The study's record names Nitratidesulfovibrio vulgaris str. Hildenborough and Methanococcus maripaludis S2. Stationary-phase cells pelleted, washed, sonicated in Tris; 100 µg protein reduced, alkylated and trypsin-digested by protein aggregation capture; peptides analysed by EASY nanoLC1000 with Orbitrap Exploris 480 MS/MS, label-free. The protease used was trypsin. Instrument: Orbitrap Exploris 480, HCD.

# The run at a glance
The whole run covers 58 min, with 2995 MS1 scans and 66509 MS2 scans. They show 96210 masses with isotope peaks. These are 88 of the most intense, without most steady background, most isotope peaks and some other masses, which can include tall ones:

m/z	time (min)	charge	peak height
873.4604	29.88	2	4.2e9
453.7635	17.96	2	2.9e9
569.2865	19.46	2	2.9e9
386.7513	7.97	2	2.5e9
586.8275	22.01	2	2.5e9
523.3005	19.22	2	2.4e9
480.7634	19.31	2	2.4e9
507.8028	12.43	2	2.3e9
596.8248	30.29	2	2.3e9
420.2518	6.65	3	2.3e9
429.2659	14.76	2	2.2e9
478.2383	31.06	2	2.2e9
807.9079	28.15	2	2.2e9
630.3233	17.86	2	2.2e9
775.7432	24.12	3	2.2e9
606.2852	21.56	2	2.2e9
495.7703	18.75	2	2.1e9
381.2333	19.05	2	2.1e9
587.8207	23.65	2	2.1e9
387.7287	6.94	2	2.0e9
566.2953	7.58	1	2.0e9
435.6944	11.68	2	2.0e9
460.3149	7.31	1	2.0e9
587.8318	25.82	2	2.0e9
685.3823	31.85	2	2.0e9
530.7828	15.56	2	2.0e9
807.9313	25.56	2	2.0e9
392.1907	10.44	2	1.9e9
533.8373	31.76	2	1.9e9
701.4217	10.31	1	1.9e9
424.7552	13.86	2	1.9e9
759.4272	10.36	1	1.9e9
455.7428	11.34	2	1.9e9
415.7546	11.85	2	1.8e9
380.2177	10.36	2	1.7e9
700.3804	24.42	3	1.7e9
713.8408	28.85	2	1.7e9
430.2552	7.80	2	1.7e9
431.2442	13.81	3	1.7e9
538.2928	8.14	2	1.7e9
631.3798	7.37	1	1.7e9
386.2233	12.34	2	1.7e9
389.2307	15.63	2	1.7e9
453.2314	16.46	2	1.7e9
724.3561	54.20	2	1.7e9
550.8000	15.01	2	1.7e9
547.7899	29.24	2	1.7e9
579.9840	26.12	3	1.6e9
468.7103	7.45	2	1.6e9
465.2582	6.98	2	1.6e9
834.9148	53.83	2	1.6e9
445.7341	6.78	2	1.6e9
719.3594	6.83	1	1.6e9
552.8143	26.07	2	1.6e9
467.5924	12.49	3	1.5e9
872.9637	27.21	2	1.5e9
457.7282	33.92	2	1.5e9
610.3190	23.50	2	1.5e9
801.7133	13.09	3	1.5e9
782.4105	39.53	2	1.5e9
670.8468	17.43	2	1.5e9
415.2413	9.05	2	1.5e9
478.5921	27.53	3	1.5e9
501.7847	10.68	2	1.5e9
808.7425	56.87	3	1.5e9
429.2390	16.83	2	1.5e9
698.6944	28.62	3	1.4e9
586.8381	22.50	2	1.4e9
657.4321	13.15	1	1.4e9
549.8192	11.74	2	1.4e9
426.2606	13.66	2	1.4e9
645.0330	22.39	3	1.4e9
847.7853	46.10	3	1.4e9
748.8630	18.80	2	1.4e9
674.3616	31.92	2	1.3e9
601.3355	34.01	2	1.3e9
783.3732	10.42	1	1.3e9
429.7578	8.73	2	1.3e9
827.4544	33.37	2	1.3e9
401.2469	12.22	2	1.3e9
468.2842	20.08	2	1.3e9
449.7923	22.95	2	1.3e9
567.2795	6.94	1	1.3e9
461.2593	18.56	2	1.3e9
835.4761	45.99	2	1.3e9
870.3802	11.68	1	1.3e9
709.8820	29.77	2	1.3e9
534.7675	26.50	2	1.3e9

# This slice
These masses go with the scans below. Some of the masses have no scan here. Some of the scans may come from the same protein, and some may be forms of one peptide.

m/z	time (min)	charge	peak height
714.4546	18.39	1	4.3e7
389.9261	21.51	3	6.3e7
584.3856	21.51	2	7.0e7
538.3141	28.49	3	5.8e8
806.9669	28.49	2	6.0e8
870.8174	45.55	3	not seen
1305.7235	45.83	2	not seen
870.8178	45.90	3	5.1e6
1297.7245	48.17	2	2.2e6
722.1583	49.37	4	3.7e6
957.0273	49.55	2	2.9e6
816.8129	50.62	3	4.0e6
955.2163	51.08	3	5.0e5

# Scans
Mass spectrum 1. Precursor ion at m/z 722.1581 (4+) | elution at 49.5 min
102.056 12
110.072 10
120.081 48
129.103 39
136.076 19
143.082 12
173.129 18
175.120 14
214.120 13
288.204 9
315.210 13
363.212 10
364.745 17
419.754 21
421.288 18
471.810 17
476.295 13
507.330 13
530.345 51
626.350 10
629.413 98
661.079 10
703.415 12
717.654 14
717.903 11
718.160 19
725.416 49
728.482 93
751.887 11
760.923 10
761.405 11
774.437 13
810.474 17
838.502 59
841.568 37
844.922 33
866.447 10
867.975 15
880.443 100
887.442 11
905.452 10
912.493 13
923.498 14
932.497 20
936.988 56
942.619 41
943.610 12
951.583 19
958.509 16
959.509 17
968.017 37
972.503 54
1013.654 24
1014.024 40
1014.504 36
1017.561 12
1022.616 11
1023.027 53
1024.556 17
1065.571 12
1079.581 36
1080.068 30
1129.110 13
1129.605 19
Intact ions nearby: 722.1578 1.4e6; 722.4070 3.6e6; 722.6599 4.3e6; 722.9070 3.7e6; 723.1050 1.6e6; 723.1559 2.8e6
Candidate: MQRPLVIIAEDVDGEALATLVVNKLR, carrying a sodium ion in place of a proton (+21.982 Da) at an undetermined site
Match probability: 0.90
Source protein: Chaperonin GroEL (groEL, Q72AL6, Nitratidesulfovibrio vulgaris)
Peak labels: 102.056 [imm E], 175.120 [y1], 214.120 [int(VN)], 288.204 [y2], 315.210 [y5^2], 363.212 [b6^2], 364.745 [y6^2], 419.754 [b7^2], 421.288 [y7^2], 471.810 [y8^2], 476.295 [b8^2], 507.330 [y9^2], 530.345 [y4], 626.350 [b5], 629.413 [y5], 717.654 [parent-18^4], 717.903 [parent-17^4], 718.160 [parent-17^4 isotope], 725.416 [b6], 728.482 [y6], 751.887 [b13^2], 760.923 [y14^2], 838.502 [b7], 841.568 [y7], 844.922 [b15^2], 867.975 [y16^2], 880.443 [b16^2], 923.498 [y17-18^2], 932.497 [y17^2], 936.988 [b17^2], 942.619 [y8], 951.583 [b8], 959.509 [y18-17^2], 968.017 [y18^2], 972.503 [b18^2], 1013.654 [y9], 1014.024 [b19-18^2], 1014.504 [b19-17^2], 1022.616 [b9], 1023.027 [b19^2], 1024.556 [y19^2], 1129.110 [b21^2], 1129.605 [b21^2 isotope]

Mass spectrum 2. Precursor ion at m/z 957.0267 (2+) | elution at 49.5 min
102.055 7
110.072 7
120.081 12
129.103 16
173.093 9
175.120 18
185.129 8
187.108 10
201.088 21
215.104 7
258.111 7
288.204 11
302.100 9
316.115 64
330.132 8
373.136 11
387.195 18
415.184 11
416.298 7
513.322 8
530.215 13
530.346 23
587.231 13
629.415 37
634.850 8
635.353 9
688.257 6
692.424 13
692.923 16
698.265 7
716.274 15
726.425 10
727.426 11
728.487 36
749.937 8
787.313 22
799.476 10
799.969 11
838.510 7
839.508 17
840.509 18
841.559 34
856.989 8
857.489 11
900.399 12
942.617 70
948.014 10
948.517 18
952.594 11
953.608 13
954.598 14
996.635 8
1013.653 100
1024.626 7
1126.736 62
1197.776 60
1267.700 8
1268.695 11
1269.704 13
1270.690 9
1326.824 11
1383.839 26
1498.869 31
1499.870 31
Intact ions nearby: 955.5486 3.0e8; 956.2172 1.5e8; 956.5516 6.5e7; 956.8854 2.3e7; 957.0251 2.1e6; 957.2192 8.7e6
Relative to scan 1, this peptide measures about 972.56 Da lighter. Shared peaks include scan 1's y1, y2, y4, y5, y6, y7, y8 and y9.
Candidate: AEDVDGEALATLVVNKLR
Match probability: 0.99
Source protein: Chaperonin GroEL (groEL, Q72AL6, Nitratidesulfovibrio vulgaris)
Peak labels: 102.055 [imm E], 173.093 [a2], 175.120 [y1], 185.129 [int(AL)], 187.108 [int(DV-28)], 201.088 [b2], 215.104 [int(DV)], 258.111 [int(GEA)], 288.204 [y2], 302.100 [int(DGE)], 316.115 [b3], 330.132 [int(DVD)], 373.136 [int(DGEA)], 415.184 [b4], 416.298 [y3], 513.322 [y4-17], 530.215 [b5], 530.346 [y4], 587.231 [b6], 629.415 [y5], 692.424 [y13^2], 692.923 [y13^2 isotope], 698.265 [b7-18], 716.274 [b7], 728.487 [y6], 749.937 [y14^2], 787.313 [b8], 799.476 [y15^2], 841.559 [y7], 856.989 [y16^2], 857.489 [y16^2 isotope], 900.399 [b9], 942.617 [y8], 948.014 [parent-18^2], 948.517 [parent-17^2], 996.635 [y9-17], 1013.653 [y9], 1126.736 [y10], 1197.776 [y11], 1326.824 [y12], 1383.839 [y13], 1498.869 [y14], 1499.870 [y14 isotope]

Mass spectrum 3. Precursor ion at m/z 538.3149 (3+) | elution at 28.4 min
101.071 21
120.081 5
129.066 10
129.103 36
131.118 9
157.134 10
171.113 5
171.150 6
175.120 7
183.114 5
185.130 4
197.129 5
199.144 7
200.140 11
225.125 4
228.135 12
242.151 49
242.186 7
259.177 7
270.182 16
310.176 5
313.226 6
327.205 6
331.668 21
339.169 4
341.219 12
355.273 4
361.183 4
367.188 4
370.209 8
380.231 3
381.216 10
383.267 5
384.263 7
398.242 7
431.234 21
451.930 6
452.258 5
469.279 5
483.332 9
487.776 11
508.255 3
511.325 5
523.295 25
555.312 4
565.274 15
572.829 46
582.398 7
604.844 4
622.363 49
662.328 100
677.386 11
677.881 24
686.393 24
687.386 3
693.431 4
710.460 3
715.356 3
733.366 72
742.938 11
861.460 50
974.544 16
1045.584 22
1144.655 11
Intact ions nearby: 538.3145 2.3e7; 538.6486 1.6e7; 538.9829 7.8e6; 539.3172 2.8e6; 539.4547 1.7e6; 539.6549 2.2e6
Candidate: GALQVVAIKAPGFGER
Match probability: 0.99
Source protein: Chaperonin GroEL (groEL, Q72AL6, Nitratidesulfovibrio vulgaris)
Peak labels: 101.071 [a2], 120.081 [imm F], 129.066 [b2], 157.134 [int(AL-28)], 171.113 [int(VA)], 171.150 [int(VV-28)], 175.120 [y1], 185.130 [int(AL)], 199.144 [int(VV)], 200.140 [int(KA)], 228.135 [int(QV)], 242.151 [b3], 242.186 [int(IK)], 270.182 [int(VVA)], 313.226 [int(AIK)], 327.205 [int(QVV)], 331.668 [y6^2], 341.219 [int(LQV)], 361.183 [y3], 367.188 [y7^2], 370.209 [b4], 383.267 [int(VVAI)], 384.263 [int(AIKA)], 398.242 [int(QVVA)], 431.234 [y8^2], 469.279 [b5], 487.776 [y9^2], 508.255 [y4], 523.295 [y10^2], 565.274 [y5], 572.829 [y11^2], 622.363 [y12^2], 662.328 [y6], 677.386 [y13-18^2], 677.881 [y13-17^2], 686.393 [y13^2], 715.356 [y7-18], 733.366 [y7], 742.938 [y14^2], 861.460 [y8], 974.544 [y9], 1045.584 [y10], 1144.655 [y11]

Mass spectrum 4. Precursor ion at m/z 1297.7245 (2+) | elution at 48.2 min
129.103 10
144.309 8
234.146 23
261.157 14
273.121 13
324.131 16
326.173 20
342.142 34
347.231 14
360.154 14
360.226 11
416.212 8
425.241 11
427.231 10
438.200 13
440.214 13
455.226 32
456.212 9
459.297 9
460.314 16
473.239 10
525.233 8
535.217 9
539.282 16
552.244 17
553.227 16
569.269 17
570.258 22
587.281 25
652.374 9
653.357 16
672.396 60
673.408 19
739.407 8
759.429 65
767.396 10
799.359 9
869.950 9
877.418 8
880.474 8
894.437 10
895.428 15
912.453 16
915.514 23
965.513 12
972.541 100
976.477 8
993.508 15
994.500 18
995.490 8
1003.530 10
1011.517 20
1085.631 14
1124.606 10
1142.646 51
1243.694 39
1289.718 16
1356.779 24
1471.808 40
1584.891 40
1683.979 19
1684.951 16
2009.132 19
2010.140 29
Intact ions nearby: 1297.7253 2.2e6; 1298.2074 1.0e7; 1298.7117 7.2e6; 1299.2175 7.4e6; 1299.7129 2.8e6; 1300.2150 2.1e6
Candidate: MQRPLVIIAEDVDGEALATLVVNK
Match probability: 0.60
Other possibilities: another sequence or form - 0.40
Source protein: Chaperonin GroEL (groEL, Q72AL6, Nitratidesulfovibrio vulgaris), if the peptide is right
Peak labels: 129.103 [y1-18], 261.157 [y2], 360.226 [y3], 416.212 [b3], 459.297 [y4], 869.950 [y17-18^2], 1003.530 [b19-17^2]

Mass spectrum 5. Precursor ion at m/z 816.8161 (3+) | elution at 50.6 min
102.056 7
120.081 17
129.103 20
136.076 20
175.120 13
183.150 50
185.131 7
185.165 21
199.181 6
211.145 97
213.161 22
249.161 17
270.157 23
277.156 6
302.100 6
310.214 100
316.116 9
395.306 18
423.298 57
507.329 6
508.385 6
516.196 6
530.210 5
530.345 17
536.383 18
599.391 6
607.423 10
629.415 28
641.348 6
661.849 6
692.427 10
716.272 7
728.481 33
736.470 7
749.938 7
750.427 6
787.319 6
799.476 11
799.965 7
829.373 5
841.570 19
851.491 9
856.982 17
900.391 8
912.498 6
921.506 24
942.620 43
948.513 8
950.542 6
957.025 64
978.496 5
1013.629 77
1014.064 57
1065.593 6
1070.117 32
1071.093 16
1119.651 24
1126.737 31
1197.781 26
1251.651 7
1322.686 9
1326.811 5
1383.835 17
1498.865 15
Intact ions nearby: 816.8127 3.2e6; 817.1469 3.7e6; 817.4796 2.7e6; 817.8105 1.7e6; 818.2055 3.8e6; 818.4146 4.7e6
Compared with scan 2, this peptide measures about 535.39 Da heavier. Recurring here: that scan's y11, y12, y13, y13^2, y14, y14^2, y15^2 and y16^2. Moved by the same mass: that scan's b2 to 736.470 (b7 here), b3 to 851.491 (b8 here), b5 to 1065.593 (b10 here), b7 to 1251.651 (b12 here), b8 to 1322.686 (b13 here).
Candidate: PLVIIAEDVDGEALATLVVNKLR
Match probability: 0.99
Source protein: Chaperonin GroEL (groEL, Q72AL6, Nitratidesulfovibrio vulgaris)
Peak labels: 102.056 [imm E], 175.120 [y1], 183.150 [a2], 185.131 [int(IA)], 185.165 [int(LV-28)], 211.145 [b2], 213.161 [int(LV)], 302.100 [int(DGE)], 310.214 [b3], 316.116 [int(AED)], 395.306 [a4], 423.298 [b4], 507.329 [y9^2], 508.385 [a5], 530.345 [y4], 536.383 [b5], 599.391 [y11^2], 607.423 [b6], 629.415 [y5], 692.427 [y13^2], 728.481 [y6], 736.470 [b7], 749.938 [y14^2], 799.476 [y15^2], 841.570 [y7], 851.491 [b8], 856.982 [y16^2], 912.498 [y17-18^2], 921.506 [y17^2], 942.620 [y8], 948.513 [y18-17^2], 957.025 [y18^2], 1065.593 [b10], 1070.117 [y20^2], 1119.651 [y21^2], 1126.737 [y10], 1197.781 [y11], 1251.651 [b12], 1322.686 [b13], 1326.811 [y12], 1383.835 [y13], 1498.865 [y14]

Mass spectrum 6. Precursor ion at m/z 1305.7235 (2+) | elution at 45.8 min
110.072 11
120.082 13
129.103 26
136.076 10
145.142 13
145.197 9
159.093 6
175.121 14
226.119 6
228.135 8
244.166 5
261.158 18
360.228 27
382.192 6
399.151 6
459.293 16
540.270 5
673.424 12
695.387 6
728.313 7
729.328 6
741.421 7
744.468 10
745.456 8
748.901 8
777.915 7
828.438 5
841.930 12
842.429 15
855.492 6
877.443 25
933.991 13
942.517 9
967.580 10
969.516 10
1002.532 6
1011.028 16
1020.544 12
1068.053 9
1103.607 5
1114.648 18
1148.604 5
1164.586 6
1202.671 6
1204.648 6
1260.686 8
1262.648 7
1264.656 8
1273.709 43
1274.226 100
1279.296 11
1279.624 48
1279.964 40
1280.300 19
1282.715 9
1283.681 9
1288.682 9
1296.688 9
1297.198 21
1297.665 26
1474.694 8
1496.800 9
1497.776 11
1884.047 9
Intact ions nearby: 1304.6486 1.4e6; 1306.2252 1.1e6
Candidate: M(ox)QRPLVIIAEDVDGEALATLVVNK
Match probability: 0.90
Source protein: Chaperonin GroEL (groEL, Q72AL6, Nitratidesulfovibrio vulgaris)
Peak labels: 129.103 [y1-18], 261.158 [y2], 360.228 [y3], 459.293 [y4], 673.424 [y6], 741.421 [b6], 744.468 [y7], 748.901 [b13^2], 777.915 [y15-18^2], 841.930 [b15^2], 842.429 [b15^2 isotope], 877.443 [b16^2], 933.991 [b17^2], 967.580 [b8], 969.516 [b18^2], 1011.028 [b19-18^2], 1068.053 [b20-17^2], 1114.648 [y11], 1264.656 [b11-18], 1282.715 [b11], 1296.688 [parent-18^2], 1297.198 [parent-17^2], 1496.800 [b13]

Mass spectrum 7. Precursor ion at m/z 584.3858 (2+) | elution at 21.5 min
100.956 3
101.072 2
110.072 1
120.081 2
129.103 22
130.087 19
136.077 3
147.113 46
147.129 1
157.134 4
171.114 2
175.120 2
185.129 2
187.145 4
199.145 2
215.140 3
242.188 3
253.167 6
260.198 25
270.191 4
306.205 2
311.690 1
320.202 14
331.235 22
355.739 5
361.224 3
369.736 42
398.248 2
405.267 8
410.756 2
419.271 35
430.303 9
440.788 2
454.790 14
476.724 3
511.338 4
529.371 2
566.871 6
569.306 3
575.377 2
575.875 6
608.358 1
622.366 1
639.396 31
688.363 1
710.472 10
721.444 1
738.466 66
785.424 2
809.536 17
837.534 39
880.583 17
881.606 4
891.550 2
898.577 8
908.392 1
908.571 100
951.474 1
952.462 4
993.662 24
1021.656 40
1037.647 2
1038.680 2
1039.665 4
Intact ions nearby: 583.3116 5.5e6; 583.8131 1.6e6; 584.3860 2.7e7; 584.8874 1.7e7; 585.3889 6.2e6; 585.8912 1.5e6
Candidate: LRGALQVVAIK
Match probability: 0.99
Source protein: Chaperonin GroEL (groEL, Q72AL6, Nitratidesulfovibrio vulgaris)
Peak labels: 101.072 [imm Q], 129.103 [y1-18], 130.087 [y1-17], 147.113 [y1], 157.134 [int(AL-28)], 171.114 [int(VA)], 185.129 [int(AL)], 199.145 [int(VV)], 242.188 [y2-18], 253.167 [b2-17], 260.198 [y2], 270.191 [b2], 311.690 [b6-17^2], 320.202 [b6^2], 331.235 [y3], 361.224 [b7-17^2], 369.736 [b7^2], 398.248 [b4], 410.756 [b8-17^2], 419.271 [b8^2], 430.303 [y4], 454.790 [b9^2], 511.338 [b5], 529.371 [y5], 575.377 [parent-18^2], 575.875 [parent-17^2], 622.366 [b6-17], 639.396 [b6], 710.472 [a7], 721.444 [b7-17], 738.466 [b7], 809.536 [a8], 837.534 [b8], 891.550 [b9-17], 898.577 [y9], 908.571 [b9], 993.662 [a10], 1021.656 [b10], 1037.647 [y10-17]

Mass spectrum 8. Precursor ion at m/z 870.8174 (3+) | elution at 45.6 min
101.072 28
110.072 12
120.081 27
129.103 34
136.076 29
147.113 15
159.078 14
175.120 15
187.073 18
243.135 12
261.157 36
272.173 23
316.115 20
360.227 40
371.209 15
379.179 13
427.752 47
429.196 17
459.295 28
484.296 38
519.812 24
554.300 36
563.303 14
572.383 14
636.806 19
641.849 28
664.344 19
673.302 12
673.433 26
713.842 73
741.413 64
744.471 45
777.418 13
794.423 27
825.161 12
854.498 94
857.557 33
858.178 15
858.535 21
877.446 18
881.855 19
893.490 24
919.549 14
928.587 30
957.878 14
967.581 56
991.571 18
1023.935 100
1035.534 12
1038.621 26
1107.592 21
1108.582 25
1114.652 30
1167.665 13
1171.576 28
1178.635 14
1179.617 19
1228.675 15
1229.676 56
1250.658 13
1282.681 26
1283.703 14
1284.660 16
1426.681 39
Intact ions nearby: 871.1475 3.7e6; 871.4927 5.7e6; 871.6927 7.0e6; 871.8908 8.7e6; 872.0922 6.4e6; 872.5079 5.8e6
The same neutral mass as scan 6, at another charge and at about the same time. The peaks in common include scan 6's b8, b16^2, y2, y3, y4, y6, y7 and y11.
Candidate: M(ox)QRPLVIIAEDVDGEALATLVVNK
Match probability: 0.99
Source protein: Chaperonin GroEL (groEL, Q72AL6, Nitratidesulfovibrio vulgaris)
Peak labels: 101.072 [imm Q], 129.103 [y1-18], 147.113 [y1], 159.078 [int(GE-28)], 187.073 [int(GE)], 261.157 [y2], 316.115 [int(AED)], 360.227 [y3], 371.209 [b6^2], 427.752 [b7^2], 459.295 [y4], 484.296 [b8^2], 519.812 [b9^2], 572.383 [y5], 641.849 [b11^2], 673.433 [y6], 741.413 [b6], 744.471 [y7], 777.418 [b14^2], 854.498 [b7], 857.557 [y8], 877.446 [b16^2], 928.587 [y9], 967.581 [b8], 1038.621 [b9], 1114.652 [y11], 1167.665 [b10], 1229.676 [y12], 1282.681 [b11]

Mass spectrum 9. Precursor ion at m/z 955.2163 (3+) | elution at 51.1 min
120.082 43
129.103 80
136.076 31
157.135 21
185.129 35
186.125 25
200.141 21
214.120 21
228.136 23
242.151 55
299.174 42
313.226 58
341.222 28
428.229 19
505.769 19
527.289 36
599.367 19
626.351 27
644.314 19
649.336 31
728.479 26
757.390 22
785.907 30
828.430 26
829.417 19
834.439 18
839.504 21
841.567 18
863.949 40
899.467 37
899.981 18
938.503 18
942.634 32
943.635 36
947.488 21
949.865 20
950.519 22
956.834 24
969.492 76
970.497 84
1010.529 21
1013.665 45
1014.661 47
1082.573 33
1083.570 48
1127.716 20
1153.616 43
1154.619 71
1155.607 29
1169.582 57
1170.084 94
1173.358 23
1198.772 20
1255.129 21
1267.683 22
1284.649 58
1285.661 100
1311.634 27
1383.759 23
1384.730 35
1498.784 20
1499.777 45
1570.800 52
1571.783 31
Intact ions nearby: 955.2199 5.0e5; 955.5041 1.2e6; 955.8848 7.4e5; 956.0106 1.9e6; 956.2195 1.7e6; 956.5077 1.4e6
Compared with scan 1, the neutral mass is about 21.98 Da lighter. Recurring here: scan 1's b5, y6, y7 and y9.
Candidate: MQRPLVIIAEDVDGEALATLVVNKLR
Match probability: 0.60
Other possibilities: another sequence or form - 0.40
Source protein: Chaperonin GroEL (groEL, Q72AL6, Nitratidesulfovibrio vulgaris), if the peptide is right
Peak labels: 200.141 [y3-17^2], 626.351 [b5], 728.479 [y6], 841.567 [y7], 1013.665 [y9], 1014.661 [y9 isotope]

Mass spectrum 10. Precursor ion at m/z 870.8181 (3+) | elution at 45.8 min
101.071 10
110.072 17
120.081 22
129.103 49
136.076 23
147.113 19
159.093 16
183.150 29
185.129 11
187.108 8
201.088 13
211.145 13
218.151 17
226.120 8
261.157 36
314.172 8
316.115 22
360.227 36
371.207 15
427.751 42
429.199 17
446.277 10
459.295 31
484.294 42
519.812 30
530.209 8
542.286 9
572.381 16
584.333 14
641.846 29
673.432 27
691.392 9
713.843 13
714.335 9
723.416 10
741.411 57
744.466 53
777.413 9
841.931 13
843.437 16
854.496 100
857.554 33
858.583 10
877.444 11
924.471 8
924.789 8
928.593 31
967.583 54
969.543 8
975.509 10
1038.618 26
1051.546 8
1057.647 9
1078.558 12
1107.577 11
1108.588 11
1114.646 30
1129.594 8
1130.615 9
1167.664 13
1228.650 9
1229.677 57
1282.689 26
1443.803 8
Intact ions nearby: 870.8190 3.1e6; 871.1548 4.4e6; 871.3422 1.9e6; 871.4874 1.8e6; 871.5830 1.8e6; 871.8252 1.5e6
The same neutral mass as scan 6, in a different charge state and at about the same time. Recurring here: scan 6's b15^2, b16^2, y2, y3, y4, y6, y7 and y11.
Candidate: M(ox)QRPLVIIAEDVDGEALATLVVNK
Match probability: 0.99
Source protein: Chaperonin GroEL (groEL, Q72AL6, Nitratidesulfovibrio vulgaris)
Peak labels: 101.071 [imm Q], 129.103 [y1-18], 147.113 [y1], 183.150 [int(PL-28)], 185.129 [int(IA)], 201.088 [int(AE)], 211.145 [int(PL)], 261.157 [y2], 314.172 [int(IAE)], 316.115 [int(AED)], 360.227 [y3], 371.207 [b6^2], 427.751 [b7^2], 429.199 [int(IAED)], 459.295 [y4], 484.294 [b8^2], 519.812 [b9^2], 572.381 [y5], 584.333 [b10^2], 641.846 [b11^2], 673.432 [y6], 741.411 [b6], 744.466 [y7], 777.413 [b14^2], 841.931 [b15^2], 854.496 [b7], 857.554 [y8], 877.444 [b16^2], 928.593 [y9], 967.583 [b8], 1038.618 [b9], 1114.646 [y11], 1167.664 [b10], 1229.677 [y12], 1282.689 [b11]

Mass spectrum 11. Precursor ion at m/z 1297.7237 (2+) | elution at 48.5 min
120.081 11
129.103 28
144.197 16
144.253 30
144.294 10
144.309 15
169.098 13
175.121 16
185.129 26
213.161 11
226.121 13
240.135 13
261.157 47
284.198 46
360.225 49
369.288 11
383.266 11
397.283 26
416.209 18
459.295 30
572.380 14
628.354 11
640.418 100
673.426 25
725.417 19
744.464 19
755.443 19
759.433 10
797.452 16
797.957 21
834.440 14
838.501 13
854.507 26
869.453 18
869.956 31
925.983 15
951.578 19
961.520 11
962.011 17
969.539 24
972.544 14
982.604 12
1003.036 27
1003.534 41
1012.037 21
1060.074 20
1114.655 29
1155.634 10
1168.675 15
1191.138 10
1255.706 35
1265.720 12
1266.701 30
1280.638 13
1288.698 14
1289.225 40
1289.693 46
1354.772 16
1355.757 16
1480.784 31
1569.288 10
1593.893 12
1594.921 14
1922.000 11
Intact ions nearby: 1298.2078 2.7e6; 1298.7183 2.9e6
Relative to scan 8, this peptide measures about 16.00 Da lighter. Recurring here: scan 8's y2, y3, y4, y5, y6, y7 and y11. Shifted by that mass, divided by the ion's charge: that scan's b6 to 725.417, b7 to 838.501, b8 to 951.578, b11 to 1266.701, b16^2 to 869.453.
Candidate: MQRPLVIIAEDVDGEALATLVVNK
Match probability: 0.99
Source protein: Chaperonin GroEL (groEL, Q72AL6, Nitratidesulfovibrio vulgaris)
Peak labels: 129.103 [y1-18], 185.129 [int(IA)], 213.161 [int(LV)], 261.157 [y2], 360.225 [y3], 397.283 [int(VIIA)], 416.209 [b3], 459.295 [y4], 572.380 [y5], 673.426 [y6], 725.417 [b6], 744.464 [y7], 838.501 [b7], 869.453 [b16^2], 869.956 [b16^2 isotope], 925.983 [b17^2], 951.578 [b8], 961.520 [b18^2], 1003.036 [b19-18^2], 1003.534 [b19-17^2], 1012.037 [b19^2], 1060.074 [b20-17^2], 1114.655 [y11], 1266.701 [b11], 1480.784 [b13], 1922.000 [b18]

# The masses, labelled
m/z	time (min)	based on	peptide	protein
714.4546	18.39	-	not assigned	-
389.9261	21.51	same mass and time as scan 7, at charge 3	LRGALQVVAIK	groEL
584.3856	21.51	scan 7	LRGALQVVAIK	groEL
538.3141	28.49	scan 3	GALQVVAIKAPGFGER	groEL
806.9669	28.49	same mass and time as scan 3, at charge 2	GALQVVAIKAPGFGER	groEL
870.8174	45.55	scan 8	M(ox)QRPLVIIAEDVDGEALATLVVNK	groEL
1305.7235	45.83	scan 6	M(ox)QRPLVIIAEDVDGEALATLVVNK	groEL
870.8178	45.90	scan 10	M(ox)QRPLVIIAEDVDGEALATLVVNK	groEL
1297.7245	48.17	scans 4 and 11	MQRPLVIIAEDVDGEALATLVVNK	groEL
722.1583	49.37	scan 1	MQRPLVIIAEDVDGEALATLVVNKLR + a sodium ion in place of a proton (+21.982 Da) (site open)	groEL
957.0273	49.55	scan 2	AEDVDGEALATLVVNKLR	groEL
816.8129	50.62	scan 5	PLVIIAEDVDGEALATLVVNKLR	groEL
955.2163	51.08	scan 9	MQRPLVIIAEDVDGEALATLVVNKLR (uncertain)	groEL, if the peptide is right

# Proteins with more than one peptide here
- Scans 1, 2, 3, 5, 6, 7, 8, 10 and 11: 6 peptides of Chaperonin GroEL (groEL, Q72AL6, Nitratidesulfovibrio vulgaris). These scans cover residues 243-284 of its 547 residues. Scans 4 and 9 may belong here too.